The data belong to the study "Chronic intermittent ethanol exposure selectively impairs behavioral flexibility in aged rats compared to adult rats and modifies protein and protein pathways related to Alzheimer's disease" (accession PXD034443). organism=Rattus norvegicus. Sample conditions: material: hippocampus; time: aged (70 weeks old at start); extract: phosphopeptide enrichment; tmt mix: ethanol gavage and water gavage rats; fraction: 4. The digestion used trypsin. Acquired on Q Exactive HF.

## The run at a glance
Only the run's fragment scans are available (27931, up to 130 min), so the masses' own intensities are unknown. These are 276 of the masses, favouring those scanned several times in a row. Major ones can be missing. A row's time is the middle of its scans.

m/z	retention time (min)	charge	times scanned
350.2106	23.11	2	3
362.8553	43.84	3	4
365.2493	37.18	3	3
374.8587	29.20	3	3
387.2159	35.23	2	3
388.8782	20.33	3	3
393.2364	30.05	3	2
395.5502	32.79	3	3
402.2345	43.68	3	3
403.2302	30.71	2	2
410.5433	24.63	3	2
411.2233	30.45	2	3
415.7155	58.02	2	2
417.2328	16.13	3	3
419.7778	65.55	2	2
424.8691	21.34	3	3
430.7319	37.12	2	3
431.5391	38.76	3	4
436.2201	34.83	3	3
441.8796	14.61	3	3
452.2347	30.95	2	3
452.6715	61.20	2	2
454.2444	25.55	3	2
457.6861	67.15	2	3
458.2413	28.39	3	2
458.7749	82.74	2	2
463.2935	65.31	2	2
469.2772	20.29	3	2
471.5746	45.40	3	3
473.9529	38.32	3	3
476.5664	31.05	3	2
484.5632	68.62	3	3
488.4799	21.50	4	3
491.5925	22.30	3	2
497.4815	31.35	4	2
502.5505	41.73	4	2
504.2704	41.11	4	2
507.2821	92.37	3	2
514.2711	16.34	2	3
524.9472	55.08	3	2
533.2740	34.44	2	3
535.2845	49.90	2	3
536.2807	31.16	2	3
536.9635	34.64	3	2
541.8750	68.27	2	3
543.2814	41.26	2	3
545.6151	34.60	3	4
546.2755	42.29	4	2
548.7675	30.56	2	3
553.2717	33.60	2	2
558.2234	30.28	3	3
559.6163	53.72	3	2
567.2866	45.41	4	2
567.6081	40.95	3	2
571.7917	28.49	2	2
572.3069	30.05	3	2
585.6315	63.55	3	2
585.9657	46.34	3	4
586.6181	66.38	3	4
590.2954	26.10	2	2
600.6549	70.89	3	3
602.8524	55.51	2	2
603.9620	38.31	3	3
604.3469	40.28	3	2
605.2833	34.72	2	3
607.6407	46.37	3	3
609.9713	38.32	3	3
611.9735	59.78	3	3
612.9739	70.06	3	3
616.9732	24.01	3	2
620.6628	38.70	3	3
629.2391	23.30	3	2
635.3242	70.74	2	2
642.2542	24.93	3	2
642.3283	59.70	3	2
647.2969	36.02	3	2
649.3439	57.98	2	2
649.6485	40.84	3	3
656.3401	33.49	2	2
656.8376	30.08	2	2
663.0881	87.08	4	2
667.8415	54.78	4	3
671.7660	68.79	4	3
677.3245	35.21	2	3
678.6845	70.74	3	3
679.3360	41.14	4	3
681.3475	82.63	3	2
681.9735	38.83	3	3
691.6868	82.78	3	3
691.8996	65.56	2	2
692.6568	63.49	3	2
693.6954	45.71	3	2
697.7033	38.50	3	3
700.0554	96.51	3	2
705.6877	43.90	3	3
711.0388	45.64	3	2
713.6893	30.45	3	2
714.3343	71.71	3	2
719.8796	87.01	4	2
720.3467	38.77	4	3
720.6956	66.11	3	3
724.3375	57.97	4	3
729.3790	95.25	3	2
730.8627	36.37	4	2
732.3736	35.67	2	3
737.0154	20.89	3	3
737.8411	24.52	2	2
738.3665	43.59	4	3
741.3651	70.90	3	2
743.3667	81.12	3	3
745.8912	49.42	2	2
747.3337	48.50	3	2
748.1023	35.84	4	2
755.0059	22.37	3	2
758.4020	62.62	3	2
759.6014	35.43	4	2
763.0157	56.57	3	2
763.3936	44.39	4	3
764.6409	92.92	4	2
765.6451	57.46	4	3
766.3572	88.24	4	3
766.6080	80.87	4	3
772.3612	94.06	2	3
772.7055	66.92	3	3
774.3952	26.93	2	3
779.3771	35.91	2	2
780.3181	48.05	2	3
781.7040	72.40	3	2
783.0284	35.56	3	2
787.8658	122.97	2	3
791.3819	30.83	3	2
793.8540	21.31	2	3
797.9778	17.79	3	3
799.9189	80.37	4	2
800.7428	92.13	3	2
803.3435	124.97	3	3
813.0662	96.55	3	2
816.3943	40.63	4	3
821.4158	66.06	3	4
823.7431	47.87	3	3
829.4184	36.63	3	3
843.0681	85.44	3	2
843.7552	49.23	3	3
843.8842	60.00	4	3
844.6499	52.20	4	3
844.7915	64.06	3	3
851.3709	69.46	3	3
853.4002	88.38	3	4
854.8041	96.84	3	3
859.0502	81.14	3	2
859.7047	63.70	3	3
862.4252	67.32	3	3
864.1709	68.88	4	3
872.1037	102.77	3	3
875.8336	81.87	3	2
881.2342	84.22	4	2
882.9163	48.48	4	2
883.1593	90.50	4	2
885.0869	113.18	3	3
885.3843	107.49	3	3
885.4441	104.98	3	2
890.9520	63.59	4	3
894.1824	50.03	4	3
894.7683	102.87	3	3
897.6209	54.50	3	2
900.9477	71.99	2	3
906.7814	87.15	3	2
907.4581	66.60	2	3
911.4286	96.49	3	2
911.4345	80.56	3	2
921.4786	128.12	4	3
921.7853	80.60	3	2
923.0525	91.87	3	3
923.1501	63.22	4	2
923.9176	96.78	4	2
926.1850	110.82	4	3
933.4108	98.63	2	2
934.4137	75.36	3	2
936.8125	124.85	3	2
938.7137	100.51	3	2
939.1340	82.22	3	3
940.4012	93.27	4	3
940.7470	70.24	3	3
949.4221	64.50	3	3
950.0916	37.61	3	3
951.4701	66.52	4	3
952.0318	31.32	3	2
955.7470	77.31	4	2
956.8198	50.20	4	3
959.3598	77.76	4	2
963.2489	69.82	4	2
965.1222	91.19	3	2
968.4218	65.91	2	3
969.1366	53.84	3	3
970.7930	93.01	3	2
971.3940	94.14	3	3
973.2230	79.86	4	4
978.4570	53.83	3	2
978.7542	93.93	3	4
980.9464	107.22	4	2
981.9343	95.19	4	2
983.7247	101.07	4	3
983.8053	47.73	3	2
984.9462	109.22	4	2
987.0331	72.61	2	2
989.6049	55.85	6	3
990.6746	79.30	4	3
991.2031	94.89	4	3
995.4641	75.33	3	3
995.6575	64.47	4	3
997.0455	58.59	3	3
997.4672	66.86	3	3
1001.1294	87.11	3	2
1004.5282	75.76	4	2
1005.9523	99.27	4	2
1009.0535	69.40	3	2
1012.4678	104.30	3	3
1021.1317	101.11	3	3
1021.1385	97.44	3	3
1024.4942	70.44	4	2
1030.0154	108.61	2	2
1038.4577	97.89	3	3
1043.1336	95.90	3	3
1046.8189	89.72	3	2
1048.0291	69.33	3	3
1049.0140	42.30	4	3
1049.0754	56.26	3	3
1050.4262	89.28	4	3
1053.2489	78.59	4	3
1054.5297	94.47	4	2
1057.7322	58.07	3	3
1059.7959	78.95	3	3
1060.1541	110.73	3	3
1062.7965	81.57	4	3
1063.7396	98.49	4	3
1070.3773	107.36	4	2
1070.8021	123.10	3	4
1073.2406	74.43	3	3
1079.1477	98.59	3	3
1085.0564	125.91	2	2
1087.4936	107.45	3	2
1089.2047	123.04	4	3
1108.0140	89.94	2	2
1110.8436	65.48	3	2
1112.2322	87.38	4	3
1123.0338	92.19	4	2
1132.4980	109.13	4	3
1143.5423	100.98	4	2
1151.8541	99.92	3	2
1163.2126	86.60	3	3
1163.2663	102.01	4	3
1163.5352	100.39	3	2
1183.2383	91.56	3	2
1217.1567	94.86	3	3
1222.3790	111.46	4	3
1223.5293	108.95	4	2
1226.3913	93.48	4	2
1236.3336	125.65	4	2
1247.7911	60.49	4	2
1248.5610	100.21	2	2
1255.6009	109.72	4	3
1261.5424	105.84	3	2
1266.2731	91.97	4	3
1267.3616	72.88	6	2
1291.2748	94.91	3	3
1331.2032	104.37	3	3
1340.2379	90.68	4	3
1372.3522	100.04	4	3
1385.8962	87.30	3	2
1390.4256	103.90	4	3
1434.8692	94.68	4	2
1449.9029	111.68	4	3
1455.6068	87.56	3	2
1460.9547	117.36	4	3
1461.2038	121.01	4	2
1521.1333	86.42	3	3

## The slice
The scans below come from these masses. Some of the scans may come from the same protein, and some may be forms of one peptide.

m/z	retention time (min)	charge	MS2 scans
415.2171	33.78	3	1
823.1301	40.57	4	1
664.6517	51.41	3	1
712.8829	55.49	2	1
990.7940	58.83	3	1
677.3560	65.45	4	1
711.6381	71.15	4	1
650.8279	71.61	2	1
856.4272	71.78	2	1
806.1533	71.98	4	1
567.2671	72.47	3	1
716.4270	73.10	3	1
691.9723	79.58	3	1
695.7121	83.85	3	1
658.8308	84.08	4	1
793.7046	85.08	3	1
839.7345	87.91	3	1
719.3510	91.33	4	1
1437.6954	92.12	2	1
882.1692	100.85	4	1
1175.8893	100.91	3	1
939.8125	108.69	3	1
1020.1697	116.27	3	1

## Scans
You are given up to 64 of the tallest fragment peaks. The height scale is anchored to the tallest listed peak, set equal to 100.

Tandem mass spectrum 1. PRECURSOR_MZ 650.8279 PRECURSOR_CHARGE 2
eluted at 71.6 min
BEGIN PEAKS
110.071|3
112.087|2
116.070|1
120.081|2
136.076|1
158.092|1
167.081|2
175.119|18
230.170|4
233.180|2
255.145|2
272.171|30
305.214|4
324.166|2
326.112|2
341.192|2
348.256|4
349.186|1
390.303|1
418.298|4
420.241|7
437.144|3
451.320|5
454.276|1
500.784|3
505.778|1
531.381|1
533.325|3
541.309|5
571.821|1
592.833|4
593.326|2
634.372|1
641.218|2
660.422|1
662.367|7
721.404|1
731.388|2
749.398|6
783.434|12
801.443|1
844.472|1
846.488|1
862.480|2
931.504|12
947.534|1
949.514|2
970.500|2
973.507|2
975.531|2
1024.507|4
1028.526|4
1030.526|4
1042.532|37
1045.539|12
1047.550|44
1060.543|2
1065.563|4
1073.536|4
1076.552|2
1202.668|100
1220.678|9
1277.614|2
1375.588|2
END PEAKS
Peak assignments: y1 at 175.119, y2 at 272.171, b1 at 420.241, b2 at 533.325, b3 at 662.367, b4 at 749.398, b5 at 862.480, y1-NH3 at 158.092, y2-NH3 at 255.145, y3-H3PO4 at 341.192, y4-H3PO4 at 454.276, y5-H3PO4 at 541.309, y7-H3PO4 at 783.434, b4-H2O at 731.388, b5-H2O at 844.472, b6-H3PO4 at 931.504, a3 at 634.372, a4 at 721.404, imm. R-NH3 at 112.087, tag ion at 305.214
Candidate peptides:
1. [TMTpro]-DLESLS[Phospho]PR (almost certain)
From: Protein FAM131B (Fam131b, Q568Z1)

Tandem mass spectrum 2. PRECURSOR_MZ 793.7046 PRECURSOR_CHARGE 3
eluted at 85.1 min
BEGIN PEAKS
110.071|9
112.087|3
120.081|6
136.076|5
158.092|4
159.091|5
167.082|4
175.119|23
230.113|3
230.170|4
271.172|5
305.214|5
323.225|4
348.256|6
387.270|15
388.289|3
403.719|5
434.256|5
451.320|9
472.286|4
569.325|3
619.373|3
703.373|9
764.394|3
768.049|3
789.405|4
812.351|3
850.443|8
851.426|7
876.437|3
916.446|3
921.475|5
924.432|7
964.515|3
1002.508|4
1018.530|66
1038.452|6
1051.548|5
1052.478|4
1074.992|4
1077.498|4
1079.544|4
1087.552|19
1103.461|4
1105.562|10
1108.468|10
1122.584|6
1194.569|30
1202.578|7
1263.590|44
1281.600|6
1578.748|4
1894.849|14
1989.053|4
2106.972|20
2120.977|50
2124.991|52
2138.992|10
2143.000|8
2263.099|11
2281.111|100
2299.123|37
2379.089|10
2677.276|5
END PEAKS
Peak assignments: y1 at 175.119, y3 at 387.270, y6 at 703.373, y7 at 850.443, y8 at 921.475, y9 at 1018.530, y10 at 1105.562, b1 at 434.256, y1-NH3 at 158.092, y10-H2O at 1087.552, y11-H2O at 1202.578, y16-H3PO4²⁺ at 924.432, b8-H3PO4 at 1263.590, b11-H3PO4 at 1578.748, b14-H3PO4 at 1894.849, precursor at 2379.089, imm. R-NH3 at 112.087, imm. F at 120.081, imm. W at 159.091, tag ion at 305.214
Candidate peptides:
1. [TMTpro]-ET[Phospho]RN[Deamidated]SWDSPAFSNDVIR (highly likely)
From: IQ motif and SEC7 domain-containing protein 1 (Iqsec1, A0A0G2JUG7)

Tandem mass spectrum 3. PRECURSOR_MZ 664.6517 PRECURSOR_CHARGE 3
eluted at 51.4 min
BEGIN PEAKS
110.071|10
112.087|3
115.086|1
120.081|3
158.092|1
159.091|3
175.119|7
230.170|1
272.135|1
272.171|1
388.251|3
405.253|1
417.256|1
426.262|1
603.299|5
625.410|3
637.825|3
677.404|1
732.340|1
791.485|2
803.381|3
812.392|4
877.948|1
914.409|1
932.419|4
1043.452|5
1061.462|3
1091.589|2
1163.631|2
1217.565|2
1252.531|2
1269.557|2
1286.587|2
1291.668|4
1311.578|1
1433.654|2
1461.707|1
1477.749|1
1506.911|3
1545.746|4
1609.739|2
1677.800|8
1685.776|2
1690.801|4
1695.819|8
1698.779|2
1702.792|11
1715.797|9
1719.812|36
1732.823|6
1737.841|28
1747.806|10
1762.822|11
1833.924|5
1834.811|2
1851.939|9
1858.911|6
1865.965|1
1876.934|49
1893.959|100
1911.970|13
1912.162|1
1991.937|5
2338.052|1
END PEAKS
Peak assignments: y1 at 175.119, y4 at 603.299, y5 at 732.340, y6 at 803.381, y7 at 932.419, y8 at 1061.462, y9 at 1217.565, y1-NH3 at 158.092, y2-NH3 at 272.135, y7-H2O at 914.409, y8-H2O at 1043.452, y10-H3PO4 at 1286.587, y11-H3PO4 at 1433.654, b3-H3PO4 at 677.404, b4-H3PO4²⁺ at 417.256, b6-H3PO4 at 1091.589, b8-H3PO4 at 1291.668, b9-H3PO4 at 1477.749, b10-H2O at 1685.776, precursor at 1991.937, imm. R-NH3 at 112.087, imm. F at 120.081, imm. W at 159.091
Candidate peptides:
1. [TMTpro]-RFS[Phospho]REEAEWQNR (highly likely)
From: E3 ubiquitin-protein ligase LRSAM1 (Lrsam1, A0A8I6AEY5)

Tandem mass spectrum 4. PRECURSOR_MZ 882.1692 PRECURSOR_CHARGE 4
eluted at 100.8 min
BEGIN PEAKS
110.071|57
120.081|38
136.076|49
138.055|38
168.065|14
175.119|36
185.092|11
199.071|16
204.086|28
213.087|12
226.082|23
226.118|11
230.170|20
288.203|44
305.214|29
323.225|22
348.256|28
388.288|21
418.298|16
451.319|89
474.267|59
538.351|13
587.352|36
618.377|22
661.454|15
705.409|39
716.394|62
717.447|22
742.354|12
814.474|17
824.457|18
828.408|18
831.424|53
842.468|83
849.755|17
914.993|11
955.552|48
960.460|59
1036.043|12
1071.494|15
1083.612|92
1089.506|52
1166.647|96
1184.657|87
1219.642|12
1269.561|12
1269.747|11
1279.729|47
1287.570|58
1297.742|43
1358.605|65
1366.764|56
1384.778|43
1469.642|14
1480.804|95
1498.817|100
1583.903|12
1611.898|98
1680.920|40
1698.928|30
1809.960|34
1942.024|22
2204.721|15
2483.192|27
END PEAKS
Peak assignments: y1 at 175.119, y2 at 288.203, y4 at 474.267, y5 at 587.352, y6 at 716.394, y7 at 831.424, y8 at 960.460, y9 at 1089.506, b1 at 418.298, b3 at 618.377, b4 at 705.409, b5 at 842.468, b6 at 955.552, b7 at 1083.612, b8 at 1184.657, b9 at 1297.742, b10 at 1384.778, b11 at 1498.817, b12 at 1611.898, b13 at 1698.928, b15 at 1942.024, y9-H2O at 1071.494, y11-H3PO4 at 1287.570, y12-H3PO4 at 1358.605, b5-H2O at 824.457, b8-H2O at 1166.647, b9-H2O at 1279.729, b10-H2O at 1366.764, b11-H2O at 1480.804, b13-H2O at 1680.920, b14-H2O at 1809.960, a5 at 814.474, a9 at 1269.747, a12 at 1583.903, imm. H at 110.071, tag ion at 305.214
Candidate peptides:
1. [TMTpro]-IAESHLQTISNLSENQAS[Phospho]EEEDELGELR (almost certain)
From: Protein phosphatase 1 regulatory subunit 1B (Ppp1r1b, Q6J4I0)

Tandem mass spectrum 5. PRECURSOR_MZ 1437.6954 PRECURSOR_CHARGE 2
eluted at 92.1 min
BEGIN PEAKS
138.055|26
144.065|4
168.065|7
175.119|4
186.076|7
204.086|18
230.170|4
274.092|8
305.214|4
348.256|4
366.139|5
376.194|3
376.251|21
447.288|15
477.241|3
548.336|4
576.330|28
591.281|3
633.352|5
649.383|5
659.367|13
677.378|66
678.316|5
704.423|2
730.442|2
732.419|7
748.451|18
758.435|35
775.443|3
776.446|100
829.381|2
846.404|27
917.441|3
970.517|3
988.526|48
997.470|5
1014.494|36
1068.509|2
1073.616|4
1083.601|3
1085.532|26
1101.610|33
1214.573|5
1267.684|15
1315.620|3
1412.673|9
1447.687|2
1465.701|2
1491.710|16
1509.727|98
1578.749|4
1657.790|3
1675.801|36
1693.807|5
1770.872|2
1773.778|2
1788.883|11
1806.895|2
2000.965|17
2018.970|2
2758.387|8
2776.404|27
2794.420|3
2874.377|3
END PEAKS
Peak assignments: y1 at 175.119, y3 at 376.194, y4 at 477.241, y5 at 591.281, y6 at 678.316, y8 at 846.404, y9 at 917.441, y10 at 1014.494, y11 at 1085.532, y12 at 1214.573, y13 at 1315.620, y14 at 1412.673, y15 at 1509.727, y17 at 1773.778, b1 at 376.251, b2 at 447.288, b3 at 576.330, b4 at 677.378, b5 at 776.446, b7 at 988.526, b8 at 1101.610, y8-NH3 at 829.381, y10-NH3 at 997.470, y11-NH3 at 1068.509, y15-H2O at 1491.710, y16-H3PO4 at 1578.749, y17-H3PO4 at 1675.801, y18-H3PO4 at 1788.883, y20-H3PO4 at 2000.965, b4-H2O at 659.367, b5-H2O at 758.435, b7-H2O at 970.517, b8-H2O at 1083.601, b10-H3PO4 at 1267.684, a1 at 348.256, a3 at 548.336, a4 at 649.383, a5 at 748.451, a8 at 1073.616, precursor at 2874.377, tag ion at 305.214
Candidate peptides:
1. [TMTpro]-AAETVPDLPS[Phospho]PPTEAPAPASNTSNR (almost certain)
From: Target of myb1 like 2 membrane trafficking protein (Tom1l2, A0A8I5ZP70)

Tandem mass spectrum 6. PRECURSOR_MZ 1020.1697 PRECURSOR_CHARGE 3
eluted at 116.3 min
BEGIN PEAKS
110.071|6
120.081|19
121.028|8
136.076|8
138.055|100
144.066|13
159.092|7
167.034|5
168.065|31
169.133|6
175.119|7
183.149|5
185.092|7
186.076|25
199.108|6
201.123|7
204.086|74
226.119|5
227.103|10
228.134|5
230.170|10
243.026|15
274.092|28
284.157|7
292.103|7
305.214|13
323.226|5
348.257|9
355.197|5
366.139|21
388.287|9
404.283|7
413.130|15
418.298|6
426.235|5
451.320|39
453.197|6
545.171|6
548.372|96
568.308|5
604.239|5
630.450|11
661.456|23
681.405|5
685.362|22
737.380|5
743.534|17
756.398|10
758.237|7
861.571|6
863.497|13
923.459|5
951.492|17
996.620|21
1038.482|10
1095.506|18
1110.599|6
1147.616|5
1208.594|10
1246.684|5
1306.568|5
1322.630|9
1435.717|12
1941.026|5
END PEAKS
Peak assignments: y1 at 451.320, y2 at 548.372, y3 at 661.456, y5 at 861.571, b8 at 1306.568, b4-H3PO4 at 737.380, b5-H3PO4 at 923.459, b6-H3PO4 at 1038.482, b7-H3PO4 at 1095.506, b8-H3PO4 at 1208.594, b9-H3PO4 at 1322.630, b10-H3PO4 at 1435.717, imm. F at 120.081, imm. W at 159.092, tag ion at 305.214
Candidate peptides:
1. [TMTpro]-TDFS[Phospho]WDGINLSMEDTTSILPK[TMTpro] (highly likely)
2. [TMTpro]-T[Phospho]DFSWDGINLSMEDTTSILPK[TMTpro] (less likely)
The fragments leave the site open.
From: Protein FAM131B (Fam131b, Q568Z1)

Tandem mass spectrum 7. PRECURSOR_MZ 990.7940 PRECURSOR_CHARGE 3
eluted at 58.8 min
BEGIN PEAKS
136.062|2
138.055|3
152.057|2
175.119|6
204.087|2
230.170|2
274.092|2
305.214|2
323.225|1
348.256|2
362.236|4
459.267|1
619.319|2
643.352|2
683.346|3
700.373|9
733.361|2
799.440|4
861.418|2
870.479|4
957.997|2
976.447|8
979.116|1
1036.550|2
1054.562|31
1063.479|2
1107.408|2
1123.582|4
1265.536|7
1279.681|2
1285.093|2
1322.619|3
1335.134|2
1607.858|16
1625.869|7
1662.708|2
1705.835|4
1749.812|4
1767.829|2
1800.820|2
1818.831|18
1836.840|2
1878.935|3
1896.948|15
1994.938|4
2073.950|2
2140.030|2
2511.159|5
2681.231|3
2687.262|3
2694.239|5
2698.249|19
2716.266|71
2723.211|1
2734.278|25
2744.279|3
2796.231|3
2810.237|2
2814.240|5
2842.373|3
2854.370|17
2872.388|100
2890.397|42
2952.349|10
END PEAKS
Peak assignments: y1 at 175.119, y5 at 459.267, y7 at 643.352, y8 at 700.373, y9 at 799.440, y10 at 870.479, y12 at 1054.562, y17 at 1625.869, y20 at 1994.938, b1 at 362.236, b3 at 619.319, b4 at 733.361, b5 at 861.418, b6 at 976.447, b7 at 1063.479, y8-NH3 at 683.346, y12-H2O at 1036.550, y13-H2O at 1123.582, y14-H2O at 1279.681, y17-H2O at 1607.858, y20-H3PO4 at 1896.948, y22-H3PO4 at 2140.030, y25-H3PO4 at 2511.159, b14-H3PO4 at 1818.831, b17-H3PO4 at 2073.950, tag ion at 305.214
Candidate peptides:
1. [TMTpro]-GPC[Carbamidomethyl]NQDSS[Phospho]N[Deamidated]SLQRSPSAVGPSGGGLR (highly likely)
From: Sphingosine 1-phosphate receptor 5 (S1pr5, Q9JKM5)

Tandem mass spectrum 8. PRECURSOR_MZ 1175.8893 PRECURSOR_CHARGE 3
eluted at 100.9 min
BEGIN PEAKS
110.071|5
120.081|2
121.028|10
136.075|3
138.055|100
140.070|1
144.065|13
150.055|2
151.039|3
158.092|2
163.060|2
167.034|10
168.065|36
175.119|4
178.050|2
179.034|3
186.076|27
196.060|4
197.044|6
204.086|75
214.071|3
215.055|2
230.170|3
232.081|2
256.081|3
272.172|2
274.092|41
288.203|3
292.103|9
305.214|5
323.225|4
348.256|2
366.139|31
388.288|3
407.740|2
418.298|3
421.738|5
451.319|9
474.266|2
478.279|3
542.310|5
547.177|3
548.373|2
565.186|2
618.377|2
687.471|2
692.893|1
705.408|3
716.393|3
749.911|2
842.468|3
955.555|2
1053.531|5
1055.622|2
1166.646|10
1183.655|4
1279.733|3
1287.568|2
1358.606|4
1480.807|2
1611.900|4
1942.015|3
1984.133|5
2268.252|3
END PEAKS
Same neutral mass as scan 4, in a different charge state and at about the same time. The peaks in common include scan 4's b5, b6, b12, b15, y1, y2, y4 and y6.
Peak assignments: y1 at 175.119, y2 at 288.203, y4 at 474.266, y6 at 716.393, b1 at 418.298, b3 at 618.377, b4 at 705.408, b5 at 842.468, b5²⁺ at 421.738, b6 at 955.555, b6²⁺ at 478.279, b7²⁺ at 542.310, b10²⁺ at 692.893, b11²⁺ at 749.911, b12 at 1611.900, b15 at 1942.015, y1-NH3 at 158.092, y11-H3PO4 at 1287.568, y12-H3PO4 at 1358.606, b8-H2O at 1166.646, b9-H2O at 1279.733, b11-H2O at 1480.807, imm. H at 110.071, tag ion at 305.214
Candidate peptides:
1. [TMTpro]-IAESHLQTISNLSENQAS[Phospho]EEEDELGELR (highly likely)
From: Protein phosphatase 1 regulatory subunit 1B (Ppp1r1b, Q6J4I0)

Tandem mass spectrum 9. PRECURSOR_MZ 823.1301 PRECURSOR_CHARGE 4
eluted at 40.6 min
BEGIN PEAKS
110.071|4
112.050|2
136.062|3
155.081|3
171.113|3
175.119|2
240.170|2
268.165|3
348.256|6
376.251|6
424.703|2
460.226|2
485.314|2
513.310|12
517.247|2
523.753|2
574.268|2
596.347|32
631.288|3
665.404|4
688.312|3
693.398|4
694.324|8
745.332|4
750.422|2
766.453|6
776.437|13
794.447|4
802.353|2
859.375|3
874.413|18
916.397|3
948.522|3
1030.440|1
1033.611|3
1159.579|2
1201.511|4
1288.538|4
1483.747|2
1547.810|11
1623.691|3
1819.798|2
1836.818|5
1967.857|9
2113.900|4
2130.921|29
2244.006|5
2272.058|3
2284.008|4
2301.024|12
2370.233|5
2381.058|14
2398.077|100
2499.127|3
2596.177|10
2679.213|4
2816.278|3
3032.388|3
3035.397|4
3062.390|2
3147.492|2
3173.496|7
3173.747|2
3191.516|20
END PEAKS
Peak assignments: y1 at 175.119, y6 at 460.226, y7 at 517.247, y8 at 574.268, y9 at 631.288, y10 at 688.312, y11 at 745.332, y12 at 802.353, y13 at 859.375, y14 at 916.397, y16 at 1030.440, y19 at 1201.511, y20 at 1288.538, y23 at 1623.691, y25 at 1836.818, y26 at 1967.857, y27 at 2130.921, y28 at 2244.006, y29 at 2301.024, y30 at 2398.077, y31 at 2499.127, y32 at 2596.177, b1 at 376.251, b2 at 513.310, b3 at 694.324, b7²⁺ at 523.753, b8 at 1159.579, y25-NH3 at 1819.798, y27-NH3 at 2113.900, y29-NH3 at 2284.008, y30-NH3 at 2381.058, y33-H3PO4 at 2679.213, y34-H3PO4 at 2816.278, b3-H3PO4 at 596.347, b4-H3PO4 at 693.398, b5-H3PO4 at 794.447, b5-H2O at 874.413, b7-H3PO4 at 948.522, a1 at 348.256, a2 at 485.314, int PG at 155.081, int GI at 171.113, int PGI at 268.165, imm. H at 110.071
Candidate peptides:
1. [TMTpro]-AHT[Phospho]PTPGIYMGRPTHSGGGGGGGGGGGGGGGGGGR (almost certain)
From: Transformer 2 alpha (Tra2a, A0A8J8Y9E0)

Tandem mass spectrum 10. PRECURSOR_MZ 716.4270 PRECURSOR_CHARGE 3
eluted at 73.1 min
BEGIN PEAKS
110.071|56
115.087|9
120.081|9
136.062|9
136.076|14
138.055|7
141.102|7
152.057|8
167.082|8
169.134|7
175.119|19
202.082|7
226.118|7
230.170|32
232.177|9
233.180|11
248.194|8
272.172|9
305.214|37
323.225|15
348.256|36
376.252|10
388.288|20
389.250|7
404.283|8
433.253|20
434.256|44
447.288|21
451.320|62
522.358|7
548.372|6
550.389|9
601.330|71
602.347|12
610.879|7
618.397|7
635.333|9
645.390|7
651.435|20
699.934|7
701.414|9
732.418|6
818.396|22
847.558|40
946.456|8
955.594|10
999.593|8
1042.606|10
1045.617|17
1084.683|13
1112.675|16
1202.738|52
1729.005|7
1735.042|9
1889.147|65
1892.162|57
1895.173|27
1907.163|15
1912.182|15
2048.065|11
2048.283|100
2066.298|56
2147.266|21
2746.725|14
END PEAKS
Peak assignments: none made
Candidate peptides: none found

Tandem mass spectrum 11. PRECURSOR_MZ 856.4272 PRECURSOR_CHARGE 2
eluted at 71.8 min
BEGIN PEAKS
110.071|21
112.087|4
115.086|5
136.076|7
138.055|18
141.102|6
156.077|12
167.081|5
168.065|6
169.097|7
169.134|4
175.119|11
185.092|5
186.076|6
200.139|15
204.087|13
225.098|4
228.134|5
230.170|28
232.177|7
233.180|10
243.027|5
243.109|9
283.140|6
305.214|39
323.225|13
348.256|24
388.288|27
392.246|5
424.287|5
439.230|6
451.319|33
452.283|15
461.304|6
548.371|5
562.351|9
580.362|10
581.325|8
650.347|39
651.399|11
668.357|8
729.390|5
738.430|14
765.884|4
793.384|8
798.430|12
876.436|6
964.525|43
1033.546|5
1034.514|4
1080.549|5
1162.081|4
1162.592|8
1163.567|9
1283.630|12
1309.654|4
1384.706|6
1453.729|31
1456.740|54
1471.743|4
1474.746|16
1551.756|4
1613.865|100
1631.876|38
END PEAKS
Peak assignments: y1 at 451.319, y2 at 580.362, y3 at 651.399, y4 at 738.430, y6 at 964.525, b1 at 452.283, b2 at 581.325, y2-H2O at 562.351, y7-H3PO4 at 1033.546, y8-H3PO4 at 1162.592, b3-H3PO4 at 650.347, b5-H3PO4 at 876.436, b7-H3PO4 at 1034.514, a1 at 424.287, tag ion at 305.214
Candidate peptides:
1. [TMTpro]-FES[Phospho]PESAEK[TMTpro] (almost certain)
From: Myelin expression factor 2 (Myef2, A0A0G2K402)

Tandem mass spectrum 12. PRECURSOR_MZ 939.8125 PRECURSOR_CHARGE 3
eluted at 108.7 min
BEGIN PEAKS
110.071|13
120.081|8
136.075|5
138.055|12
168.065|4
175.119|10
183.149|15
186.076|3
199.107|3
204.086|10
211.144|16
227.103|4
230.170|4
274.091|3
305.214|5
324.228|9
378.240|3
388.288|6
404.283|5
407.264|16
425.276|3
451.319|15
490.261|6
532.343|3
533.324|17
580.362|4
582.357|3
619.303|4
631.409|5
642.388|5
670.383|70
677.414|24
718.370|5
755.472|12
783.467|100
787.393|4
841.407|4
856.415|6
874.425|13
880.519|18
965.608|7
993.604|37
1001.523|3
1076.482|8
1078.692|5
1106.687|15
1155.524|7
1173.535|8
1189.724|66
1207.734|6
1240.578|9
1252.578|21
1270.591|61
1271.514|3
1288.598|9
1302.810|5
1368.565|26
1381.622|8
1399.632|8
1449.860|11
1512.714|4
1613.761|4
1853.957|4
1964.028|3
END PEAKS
Peak assignments: y1 at 175.119, y4 at 490.261, y5 at 619.303, y6 at 718.370, y11 at 1271.514, y12 at 1368.565, b1 at 404.283, b2 at 533.324, b3 at 670.383, b4 at 783.467, b5 at 880.519, b6 at 993.604, b7 at 1106.687, b8 at 1207.734, b10 at 1449.860, y7-H3PO4 at 787.393, y8-H3PO4 at 874.425, y10-H3PO4 at 1076.482, y11-H3PO4 at 1173.535, y12-H3PO4 at 1270.591, y13-H3PO4 at 1399.632, y14-H3PO4 at 1512.714, y15-H3PO4 at 1613.761, b8-H2O at 1189.724, b9-H2O at 1302.810, a3 at 642.388, a4 at 755.472, a6 at 965.608, a7 at 1078.692, int LP-CO at 183.149, int EP-CO at 199.107, int LP at 211.144, int EP at 227.103, int LPL at 324.228, int PLLT at 425.276, imm. H at 110.071, tag ion at 305.214
Candidate peptides:
1. [TMTpro]-VEHLPLLTIEPPSDSS[Phospho]VELSDR (more likely than not)
2. [TMTpro]-VEHLPLLTIEPPSDS[Phospho]SVELSDR (less likely)
The fragments leave the site open.
From: IQ motif and SEC7 domain-containing protein 1 (Iqsec1, A0A0G2JUG7)

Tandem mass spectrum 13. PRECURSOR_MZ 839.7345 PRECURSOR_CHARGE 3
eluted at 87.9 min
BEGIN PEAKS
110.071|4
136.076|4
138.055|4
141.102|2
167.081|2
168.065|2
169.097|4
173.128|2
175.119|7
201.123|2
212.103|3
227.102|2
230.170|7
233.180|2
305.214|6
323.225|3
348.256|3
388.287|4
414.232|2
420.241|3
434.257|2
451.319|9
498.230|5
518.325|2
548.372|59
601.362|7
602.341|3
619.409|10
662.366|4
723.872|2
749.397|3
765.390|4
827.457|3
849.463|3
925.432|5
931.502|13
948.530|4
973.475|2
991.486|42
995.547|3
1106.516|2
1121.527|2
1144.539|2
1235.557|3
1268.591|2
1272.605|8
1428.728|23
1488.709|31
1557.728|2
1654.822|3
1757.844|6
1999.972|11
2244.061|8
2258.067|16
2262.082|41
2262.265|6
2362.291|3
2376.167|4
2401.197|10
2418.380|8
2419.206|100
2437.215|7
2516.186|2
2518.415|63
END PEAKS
Against scan 1, this peptide measures about 1216.54 Da heavier. Shared peaks include that scan's b1, b3, b4 and y1. Moved by the same mass: that scan's y2 to 1488.709 (y13 here).
Peak assignments: y1 at 175.119, y7 at 765.390, y9 at 991.486, y10 at 1106.516, y11 at 1235.557, y13 at 1488.709, b1 at 420.241, b3 at 662.366, b4 at 749.397, y9-H2O at 973.475, y14-H3PO4 at 1557.728, y16-H3PO4 at 1757.844, y18-H3PO4 at 1999.972, b6-H3PO4 at 931.502, b10-H3PO4 at 1428.728, b12-H3PO4 at 1654.822, int PRED at 498.230, tag ion at 305.214
Candidate peptides:
1. [TMTpro]-DLESLS[Phospho]PREDPEMSTALSR (almost certain)
From: Protein FAM131B (Fam131b, Q568Z1)

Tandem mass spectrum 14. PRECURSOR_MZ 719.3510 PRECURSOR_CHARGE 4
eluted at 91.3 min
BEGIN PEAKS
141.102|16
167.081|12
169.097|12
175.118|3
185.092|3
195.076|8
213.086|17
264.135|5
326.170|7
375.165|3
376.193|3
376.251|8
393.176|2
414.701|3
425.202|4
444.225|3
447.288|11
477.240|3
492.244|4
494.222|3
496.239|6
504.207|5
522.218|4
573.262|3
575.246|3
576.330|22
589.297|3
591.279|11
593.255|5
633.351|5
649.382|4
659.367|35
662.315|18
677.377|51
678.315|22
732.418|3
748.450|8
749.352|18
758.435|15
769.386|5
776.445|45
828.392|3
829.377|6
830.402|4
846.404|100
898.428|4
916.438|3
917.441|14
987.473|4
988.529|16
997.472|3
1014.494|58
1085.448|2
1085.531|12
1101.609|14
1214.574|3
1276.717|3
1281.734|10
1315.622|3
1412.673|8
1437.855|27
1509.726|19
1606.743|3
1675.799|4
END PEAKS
The same neutral mass as scan 5, at another charge. The peaks in common include that scan's y8, y9, y10, y11, y12, y13, y14 and y15.
Peak assignments: y1 at 175.118, y3 at 376.193, y4 at 477.240, y5 at 591.279, y6 at 678.315, y7 at 749.352, y8 at 846.404, y9 at 917.441, y10 at 1014.494, y11 at 1085.531, y12 at 1214.574, y13 at 1315.622, y14 at 1412.673, y15 at 1509.726, b1 at 376.251, b2 at 447.288, b3 at 576.330, b4 at 677.377, b5 at 776.445, b7 at 988.529, b8 at 1101.609, y8-H2O at 828.392, y8-NH3 at 829.377, y8-H2O²⁺ at 414.701, y10-NH3 at 997.472, y17-H3PO4 at 1675.799, b4-H2O at 659.367, b5-H2O at 758.435, a4 at 649.382, a5 at 748.450, int AP-CO at 141.102, int AP at 169.097, int PD-CO at 185.092, int PD at 213.086, int PDL at 326.170, int PPTE at 425.202, int PPTEA at 496.239
Candidate peptides:
1. [TMTpro]-AAETVPDLPS[Phospho]PPTEAPAPASNTSNR (almost certain)
From: Target of myb1 like 2 membrane trafficking protein (Tom1l2, A0A8I5ZP70)

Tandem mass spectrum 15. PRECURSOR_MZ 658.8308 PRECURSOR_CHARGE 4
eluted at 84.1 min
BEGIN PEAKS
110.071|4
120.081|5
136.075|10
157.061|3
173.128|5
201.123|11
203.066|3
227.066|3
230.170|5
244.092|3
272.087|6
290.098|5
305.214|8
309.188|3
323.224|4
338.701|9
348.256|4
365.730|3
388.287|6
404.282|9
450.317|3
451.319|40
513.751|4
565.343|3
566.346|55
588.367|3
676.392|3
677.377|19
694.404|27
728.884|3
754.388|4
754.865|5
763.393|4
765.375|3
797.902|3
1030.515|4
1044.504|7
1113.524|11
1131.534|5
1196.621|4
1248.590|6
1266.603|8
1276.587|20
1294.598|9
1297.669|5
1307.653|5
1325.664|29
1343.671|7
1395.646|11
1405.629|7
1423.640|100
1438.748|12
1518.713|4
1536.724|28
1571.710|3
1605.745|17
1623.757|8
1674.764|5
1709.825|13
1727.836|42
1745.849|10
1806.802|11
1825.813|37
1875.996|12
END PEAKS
Peak assignments: y1 at 451.319, y2 at 566.346, y3 at 694.404, b6 at 1044.504, b7 at 1131.534, b8 at 1294.598, b9 at 1423.640, b10 at 1536.724, b11 at 1623.757, b13 at 1825.813, y3-H2O at 676.392, y3-NH3 at 677.377, y3-H2O²⁺ at 338.701, b3-H3PO4²⁺ at 309.188, b4-H3PO4²⁺ at 365.730, b6-H2O²⁺ at 513.751, b7-H2O at 1113.524, b8-H3PO4 at 1196.621, b8-H2O at 1276.587, b9-H3PO4 at 1325.664, b9-H2O at 1405.629, b10-H3PO4 at 1438.748, b10-H2O at 1518.713, b11-H2O at 1605.745, b11-H3PO4²⁺ at 763.393, b13-H3PO4 at 1727.836, a8 at 1266.603, a9 at 1395.646, int LS-CO at 173.128, int LS at 201.123, int SD at 203.066, int QD at 244.092, int SSD-H2O at 272.087, int SSD at 290.098, imm. Y at 136.075, tag ion at 305.214
Candidate peptides:
1. [TMTpro]-SRS[Phospho]LSESYELSSDLQDK[TMTpro] (highly likely)
2. [TMTpro]-S[Phospho]RSLSESYELSSDLQDK[TMTpro] (less likely)
The fragments leave the site open.
From: IQ motif and SEC7 domain-containing protein 1 (Iqsec1, A0A0G2JUG7)

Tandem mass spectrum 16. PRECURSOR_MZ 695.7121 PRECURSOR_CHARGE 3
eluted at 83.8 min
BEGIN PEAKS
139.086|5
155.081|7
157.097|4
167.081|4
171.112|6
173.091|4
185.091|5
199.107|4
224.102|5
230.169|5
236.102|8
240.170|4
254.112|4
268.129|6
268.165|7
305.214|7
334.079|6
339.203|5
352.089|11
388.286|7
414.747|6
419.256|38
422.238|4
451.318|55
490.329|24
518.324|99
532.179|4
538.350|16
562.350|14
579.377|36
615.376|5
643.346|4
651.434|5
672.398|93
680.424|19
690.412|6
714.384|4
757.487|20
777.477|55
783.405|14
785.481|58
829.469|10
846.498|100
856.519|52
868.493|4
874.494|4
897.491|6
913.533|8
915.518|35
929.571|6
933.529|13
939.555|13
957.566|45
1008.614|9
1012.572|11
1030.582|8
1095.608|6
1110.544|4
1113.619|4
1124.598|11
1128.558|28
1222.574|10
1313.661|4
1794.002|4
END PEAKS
Peak assignments: y1 at 451.318, y2 at 579.377, y3 at 680.424, y4 at 777.477, y7 at 1128.558, b1 at 419.256, b2 at 518.324, b3 at 615.376, b4 at 672.398, b5 at 785.481, b6 at 856.519, b7 at 957.566, y2-NH3 at 562.350, y5-H3PO4 at 846.498, y6-H3PO4 at 933.529, y7-H3PO4 at 1030.582, y7-H2O at 1110.544, b7-H2O at 939.555, a2 at 490.329, a5 at 757.487, a7 at 929.571, int PG at 155.081, int PS-CO at 157.097, int PS-H2O at 167.081, int GL at 171.112, int AT at 173.091, int PS at 185.091, int TP at 199.107, int PGL at 268.165, int PSS[Phospho]-H2O at 334.079, int PGLA at 339.203, int PSS[Phospho] at 352.089, tag ion at 305.214
Candidate peptides:
1. [TMTpro]-NVPGLATPSS[Phospho]PTQK[TMTpro] (almost certain)
From: Protein phosphatase 6, regulatory subunit 2 (Ppp6r2, A0A0G2JV49)

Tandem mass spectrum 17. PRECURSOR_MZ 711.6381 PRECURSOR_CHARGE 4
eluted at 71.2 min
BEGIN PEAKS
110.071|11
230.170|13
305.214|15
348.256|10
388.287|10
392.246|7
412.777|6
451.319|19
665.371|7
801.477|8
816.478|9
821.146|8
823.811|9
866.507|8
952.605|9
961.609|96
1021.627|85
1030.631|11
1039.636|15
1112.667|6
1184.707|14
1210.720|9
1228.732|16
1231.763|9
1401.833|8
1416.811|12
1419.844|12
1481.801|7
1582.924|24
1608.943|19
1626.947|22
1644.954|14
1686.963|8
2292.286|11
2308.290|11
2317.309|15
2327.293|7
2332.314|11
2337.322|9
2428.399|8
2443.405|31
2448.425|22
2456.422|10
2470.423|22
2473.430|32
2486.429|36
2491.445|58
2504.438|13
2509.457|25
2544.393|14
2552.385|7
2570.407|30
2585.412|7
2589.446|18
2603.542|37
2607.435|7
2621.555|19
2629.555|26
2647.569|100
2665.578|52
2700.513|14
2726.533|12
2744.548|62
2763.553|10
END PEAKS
Peak assignments: y1 at 451.319, y6 at 961.609, b1 at 392.246, b2²⁺ at 412.777, b3 at 952.605, b6²⁺ at 665.371, y7-H3PO4 at 1030.631, y9-H3PO4 at 1228.732, y11-H3PO4 at 1416.811, y13-H3PO4 at 1626.947, b4-H3PO4 at 1021.627, b6-H3PO4 at 1231.763, b8-H3PO4 at 1419.844, tag ion at 305.214
Candidate peptides:
1. [TMTpro]-SK[TMTpro]QS[Phospho]PISTPTS[Phospho]PGSLRK[TMTpro] (highly likely)
From: Neuronal migration protein doublecortin (Dcx, Q9ESI7)

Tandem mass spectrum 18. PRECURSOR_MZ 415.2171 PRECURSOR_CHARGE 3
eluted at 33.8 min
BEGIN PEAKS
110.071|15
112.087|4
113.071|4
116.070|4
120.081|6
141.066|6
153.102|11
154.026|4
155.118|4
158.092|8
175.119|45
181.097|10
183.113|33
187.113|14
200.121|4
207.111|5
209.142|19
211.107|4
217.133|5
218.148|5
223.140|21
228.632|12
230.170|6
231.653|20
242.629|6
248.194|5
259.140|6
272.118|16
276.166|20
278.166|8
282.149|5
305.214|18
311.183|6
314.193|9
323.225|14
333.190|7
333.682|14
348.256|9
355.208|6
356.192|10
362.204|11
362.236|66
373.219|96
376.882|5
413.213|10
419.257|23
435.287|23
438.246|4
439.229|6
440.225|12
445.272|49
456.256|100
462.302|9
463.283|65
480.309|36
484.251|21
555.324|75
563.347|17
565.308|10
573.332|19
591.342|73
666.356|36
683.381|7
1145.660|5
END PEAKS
Peak assignments: y1 at 175.119, y2 at 276.166, y3 at 373.219, y3²⁺ at 187.113, b1 at 362.236, b2 at 463.283, b3 at 591.342, y1-NH3 at 158.092, y2-NH3 at 259.140, y3-H2O at 355.208, y3-NH3 at 356.192, y4-H3PO4 at 456.256, y4-H3PO4²⁺ at 228.632, y5-H3PO4 at 555.324, y5-H3PO4²⁺ at 278.166, y6-H3PO4 at 683.381, b2-H2O at 445.272, b3-H2O at 573.332, a2 at 435.287, a3 at 563.347, imm. R-NH3 at 112.087, tag ion at 305.214
Candidate peptides:
1. [TMTpro]-GTQVT[Phospho]PTR (almost certain)
From: XK-related protein 6 (Xkr6, Q5GH57)

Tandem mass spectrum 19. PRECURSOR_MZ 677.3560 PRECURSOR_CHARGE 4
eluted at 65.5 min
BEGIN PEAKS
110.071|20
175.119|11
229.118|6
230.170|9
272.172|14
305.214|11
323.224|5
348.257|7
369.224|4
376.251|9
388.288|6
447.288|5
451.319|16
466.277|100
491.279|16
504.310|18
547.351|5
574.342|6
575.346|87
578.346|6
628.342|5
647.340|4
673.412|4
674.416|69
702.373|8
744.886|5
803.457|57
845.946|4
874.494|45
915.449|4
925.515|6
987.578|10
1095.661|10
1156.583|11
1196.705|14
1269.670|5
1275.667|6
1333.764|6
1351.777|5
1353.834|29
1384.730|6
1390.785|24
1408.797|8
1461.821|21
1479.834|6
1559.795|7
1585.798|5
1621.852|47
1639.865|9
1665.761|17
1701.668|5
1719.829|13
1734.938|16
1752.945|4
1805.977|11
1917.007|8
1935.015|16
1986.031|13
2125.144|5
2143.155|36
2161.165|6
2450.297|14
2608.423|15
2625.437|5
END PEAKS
Peak assignments: y1 at 175.119, y2 at 272.172, y3 at 369.224, y4 at 466.277, y11²⁺ at 744.886, y12 at 1559.795, y13 at 1719.829, b1 at 376.251, b2 at 447.288, b3 at 504.310, b4 at 575.346, b5 at 674.416, b6 at 803.457, b7 at 874.494, b8 at 987.578, b11 at 1275.667, y8-H3PO4 at 1095.661, y9-H3PO4 at 1196.705, y10-H3PO4 at 1333.764, y11-H3PO4 at 1390.785, y12-H3PO4 at 1461.821, y13-H3PO4 at 1621.852, y14-H3PO4 at 1734.938, y15-H3PO4 at 1805.977, y16-H3PO4 at 1935.015, b17-H3PO4 at 2143.155, a1 at 348.257, a4 at 547.351, int VE at 229.118, imm. H at 110.071, tag ion at 305.214
Candidate peptides:
1. [TMTpro]-AAGAVEALC[Carbamidomethyl]AGHTGK[TMTpro]AS[Phospho]PPPR (almost certain)
From: Protein phosphatase 6, regulatory subunit 2 (Ppp6r2, A0A0G2JV49)

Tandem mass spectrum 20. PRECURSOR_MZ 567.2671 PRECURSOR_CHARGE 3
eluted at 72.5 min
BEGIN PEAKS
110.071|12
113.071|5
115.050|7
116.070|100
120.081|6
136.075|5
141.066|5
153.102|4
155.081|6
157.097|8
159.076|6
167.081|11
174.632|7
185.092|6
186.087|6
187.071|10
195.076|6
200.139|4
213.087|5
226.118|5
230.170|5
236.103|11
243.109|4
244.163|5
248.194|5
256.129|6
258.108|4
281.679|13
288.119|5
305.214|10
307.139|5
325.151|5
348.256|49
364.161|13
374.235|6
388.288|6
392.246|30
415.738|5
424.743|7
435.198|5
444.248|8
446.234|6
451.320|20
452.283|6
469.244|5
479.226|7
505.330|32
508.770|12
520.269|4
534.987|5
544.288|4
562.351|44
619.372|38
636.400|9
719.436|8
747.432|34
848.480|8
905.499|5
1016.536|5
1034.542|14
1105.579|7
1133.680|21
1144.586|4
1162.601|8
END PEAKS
Peak assignments: y1 at 116.070, b1 at 392.246, b2 at 505.330, b3 at 562.351, b4 at 619.372, b5 at 747.432, b6 at 848.480, b7 at 905.499, b8 at 1034.542, b9 at 1105.579, b10 at 1162.601, y3-H3PO4 at 256.129, b8-H2O at 1016.536, b10-H2O at 1144.586, a5 at 719.436, int GG at 115.050, int TG-H2O at 141.066, int GP at 155.081, int PS-CO at 157.097, int TG at 159.076, int PS-H2O at 167.081, int PS at 185.092, int GQ at 186.087, int GE at 187.071, int AGP at 226.118, int GGQ at 243.109, int GEA at 258.108, int TGE at 288.119, tag ion at 305.214
Candidate peptides:
1. [TMTpro]-SLGGQTGEAGPSS[Phospho]AP (about even)
2. [TMTpro]-SLGGQTGEAGPS[Phospho]SAP (about even)
The fragments leave the site open.
From: Copine-7 (Cpne7, H1UBN0)

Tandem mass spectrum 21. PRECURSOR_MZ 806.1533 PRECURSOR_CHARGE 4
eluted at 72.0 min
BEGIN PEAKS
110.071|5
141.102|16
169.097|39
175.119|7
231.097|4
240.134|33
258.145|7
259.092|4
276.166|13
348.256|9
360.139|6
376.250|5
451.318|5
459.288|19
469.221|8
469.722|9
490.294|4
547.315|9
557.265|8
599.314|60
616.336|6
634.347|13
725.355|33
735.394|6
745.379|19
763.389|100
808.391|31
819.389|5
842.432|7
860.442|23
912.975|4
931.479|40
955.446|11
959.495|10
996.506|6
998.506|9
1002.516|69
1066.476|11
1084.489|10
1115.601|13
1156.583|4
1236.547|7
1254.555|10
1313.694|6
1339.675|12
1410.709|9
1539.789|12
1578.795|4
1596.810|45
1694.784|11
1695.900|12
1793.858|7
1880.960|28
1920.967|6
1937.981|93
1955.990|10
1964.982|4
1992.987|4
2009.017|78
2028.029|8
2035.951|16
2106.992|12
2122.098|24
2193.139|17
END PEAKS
Peak assignments: y1 at 175.119, y2 at 276.166, y5 at 599.314, y14²⁺ at 819.389, y15 at 1694.784, y16 at 1793.858, y19 at 2035.951, y20 at 2106.992, b2 at 490.294, b3 at 547.315, b4 at 634.347, b5 at 763.389, b6 at 860.442, b7 at 931.479, b8 at 1002.516, b9 at 1115.601, b19 at 2009.017, y9-H3PO4 at 959.495, y12-H3PO4 at 1313.694, y14-H3PO4 at 1539.789, y15-H3PO4 at 1596.810, y18-H3PO4 at 1880.960, y19-H3PO4 at 1937.981, y21-H3PO4 at 2122.098, y22-H3PO4 at 2193.139, b4-H2O at 616.336, b5-H2O at 745.379, b6-H2O at 842.432, a5 at 735.394, int PA-CO at 141.102, int PA at 169.097, int ET at 231.097, int PAA at 240.134
Candidate peptides:
1. [TMTpro]-GQGSEPAAIAGGQVGPETPRPPPS[Phospho]PPETR (highly likely)
2. [TMTpro]-GQGSEPAAIAGGQVGPET[Phospho]PRPPPSPPETR (less likely)
The fragments leave the site open.
From: EH domain binding protein 1-like 1 (Ehbp1l1, A0A8I5ZY32)

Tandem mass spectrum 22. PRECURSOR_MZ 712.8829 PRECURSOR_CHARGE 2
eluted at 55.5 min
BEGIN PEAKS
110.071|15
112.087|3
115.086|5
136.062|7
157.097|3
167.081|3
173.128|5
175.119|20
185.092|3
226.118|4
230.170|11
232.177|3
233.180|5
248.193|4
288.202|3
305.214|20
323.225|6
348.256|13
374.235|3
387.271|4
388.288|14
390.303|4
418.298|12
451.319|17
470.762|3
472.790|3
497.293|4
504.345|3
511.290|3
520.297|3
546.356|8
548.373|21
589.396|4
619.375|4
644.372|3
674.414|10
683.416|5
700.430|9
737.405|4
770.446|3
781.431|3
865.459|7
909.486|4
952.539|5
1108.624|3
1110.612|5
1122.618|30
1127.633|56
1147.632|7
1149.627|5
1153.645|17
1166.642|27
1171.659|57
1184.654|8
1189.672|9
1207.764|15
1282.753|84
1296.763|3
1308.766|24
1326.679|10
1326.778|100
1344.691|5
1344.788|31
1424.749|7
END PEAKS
Peak assignments: y1 at 175.119, y2 at 288.202, y3 at 387.271, b1 at 418.298, b2 at 546.356, b3 at 683.416, b4 at 770.446, y6-H3PO4 at 644.372, y7-H3PO4 at 781.431, y8-H3PO4 at 909.486, b6-H3PO4²⁺ at 470.762, b7-H3PO4²⁺ at 520.297, a1 at 390.303, precursor at 1424.749, imm. H at 110.071, imm. R-NH3 at 112.087, tag ion at 305.214
Candidate peptides:
1. [TMTpro]-LQHSTS[Phospho]VLR (about even)
2. [TMTpro]-LQHST[Phospho]SVLR (less likely)
The fragments leave the site open.
From: IQ motif and SEC7 domain-containing protein 1 (Iqsec1, A0A0G2JUG7)

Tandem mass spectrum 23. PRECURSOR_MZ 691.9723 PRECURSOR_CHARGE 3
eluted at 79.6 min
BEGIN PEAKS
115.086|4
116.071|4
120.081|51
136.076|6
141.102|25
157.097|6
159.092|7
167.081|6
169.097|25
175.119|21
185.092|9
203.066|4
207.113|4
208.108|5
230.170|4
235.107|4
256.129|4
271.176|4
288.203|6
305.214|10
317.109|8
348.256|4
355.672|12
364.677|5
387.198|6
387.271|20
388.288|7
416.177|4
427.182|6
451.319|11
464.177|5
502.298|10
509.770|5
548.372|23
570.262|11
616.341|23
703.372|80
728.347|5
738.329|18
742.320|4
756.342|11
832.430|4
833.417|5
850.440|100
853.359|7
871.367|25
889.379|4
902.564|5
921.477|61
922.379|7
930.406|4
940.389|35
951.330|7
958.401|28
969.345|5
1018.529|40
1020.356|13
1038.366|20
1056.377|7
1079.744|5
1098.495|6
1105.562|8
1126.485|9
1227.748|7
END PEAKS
Peak assignments: y1 at 175.119, y2 at 288.203, y3 at 387.271, y4 at 502.298, y5 at 616.341, y6 at 703.372, y7 at 850.440, y8 at 921.477, y9 at 1018.529, y9²⁺ at 509.770, y2-NH3 at 271.176, y7-H2O at 832.430, y7-NH3 at 833.417, int PA-CO at 141.102, int PA at 169.097, int FS-CO at 207.113, int FS at 235.107, int SND at 317.109, int SNDV at 416.177, int FSND at 464.177, imm. F at 120.081, imm. W at 159.092, tag ion at 305.214
Candidate peptides:
1. [TMTpro]-NS[Phospho]WDS[Phospho]PAFSNDVIR isolated at M+2 (highly likely)
From: IQ motif and SEC7 domain-containing protein 1 (Iqsec1, A0A0G2JUG7)

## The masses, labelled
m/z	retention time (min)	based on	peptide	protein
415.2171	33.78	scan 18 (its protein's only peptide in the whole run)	[TMTpro]-GTQVT[Phospho]PTR	Xkr6 (rests on one peptide)
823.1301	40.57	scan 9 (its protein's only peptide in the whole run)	[TMTpro]-AHT[Phospho]PTPGIYMGRPTHSGGGGGGGGGGGGGGGGGGR	Tra2a (rests on one peptide)
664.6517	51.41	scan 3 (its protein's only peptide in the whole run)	[TMTpro]-RFS[Phospho]REEAEWQNR	Lrsam1 (rests on one peptide)
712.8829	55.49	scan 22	[TMTpro]-LQHSTS[Phospho]VLR (site uncertain)	Iqsec1
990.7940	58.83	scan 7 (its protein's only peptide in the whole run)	[TMTpro]-GPC[Carbamidomethyl]NQDSS[Phospho]N[Deamidated]SLQRSPSAVGPSGGGLR	S1pr5 (rests on one peptide)
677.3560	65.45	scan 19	[TMTpro]-AAGAVEALC[Carbamidomethyl]AGHTGK[TMTpro]AS[Phospho]PPPR	Ppp6r2
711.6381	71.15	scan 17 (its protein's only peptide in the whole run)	[TMTpro]-SK[TMTpro]QS[Phospho]PISTPTS[Phospho]PGSLRK[TMTpro]	Dcx (rests on one peptide)
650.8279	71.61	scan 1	[TMTpro]-DLESLS[Phospho]PR	Fam131b
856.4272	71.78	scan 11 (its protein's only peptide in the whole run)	[TMTpro]-FES[Phospho]PESAEK[TMTpro]	Myef2 (rests on one peptide)
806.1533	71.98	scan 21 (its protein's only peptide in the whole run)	[TMTpro]-GQGSEPAAIAGGQVGPETPRPPPS[Phospho]PPETR (site uncertain)	Ehbp1l1 (rests on one peptide)
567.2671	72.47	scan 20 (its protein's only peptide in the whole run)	[TMTpro]-SLGGQTGEAGPSS[Phospho]AP (site uncertain)	Cpne7 (rests on one peptide)
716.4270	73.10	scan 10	unassigned	-
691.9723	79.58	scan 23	[TMTpro]-NS[Phospho]WDS[Phospho]PAFSNDVIR isolated at M+2	Iqsec1
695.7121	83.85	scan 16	[TMTpro]-NVPGLATPSS[Phospho]PTQK[TMTpro]	Ppp6r2
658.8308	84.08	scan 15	[TMTpro]-SRS[Phospho]LSESYELSSDLQDK[TMTpro] (site uncertain)	Iqsec1
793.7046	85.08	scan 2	[TMTpro]-ET[Phospho]RN[Deamidated]SWDSPAFSNDVIR	Iqsec1
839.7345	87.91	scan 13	[TMTpro]-DLESLS[Phospho]PREDPEMSTALSR	Fam131b
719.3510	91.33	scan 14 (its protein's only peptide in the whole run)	[TMTpro]-AAETVPDLPS[Phospho]PPTEAPAPASNTSNR	Tom1l2 (rests on one peptide)
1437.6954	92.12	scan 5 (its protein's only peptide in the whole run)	[TMTpro]-AAETVPDLPS[Phospho]PPTEAPAPASNTSNR	Tom1l2 (rests on one peptide)
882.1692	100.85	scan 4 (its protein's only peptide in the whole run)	[TMTpro]-IAESHLQTISNLSENQAS[Phospho]EEEDELGELR	Ppp1r1b (rests on one peptide)
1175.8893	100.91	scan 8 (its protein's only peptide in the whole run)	[TMTpro]-IAESHLQTISNLSENQAS[Phospho]EEEDELGELR	Ppp1r1b (rests on one peptide)
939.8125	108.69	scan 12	[TMTpro]-VEHLPLLTIEPPSDSS[Phospho]VELSDR (site uncertain)	Iqsec1
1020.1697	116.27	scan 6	[TMTpro]-TDFS[Phospho]WDGINLSMEDTTSILPK[TMTpro] (site uncertain)	Fam131b

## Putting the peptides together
- Scans 1, 6 and 13: 3 peptides of Protein FAM131B (Fam131b, Q568Z1). These scans cover residues 22-42 and 292-310 of its 332 residues.
- Scans 2, 12, 15, 22 and 23: 5 peptides of IQ motif and SEC7 domain-containing protein 1 (Iqsec1, A0A0G2JUG7). These scans cover residues 84-92, 103-119, 373-394 and 507-523 of its 962 residues.
- Scans 16 and 19: 2 peptides of Protein phosphatase 6, regulatory subunit 2 (Ppp6r2, A0A0G2JV49). These scans cover residues 687-700 and 830-850 of its 949 residues.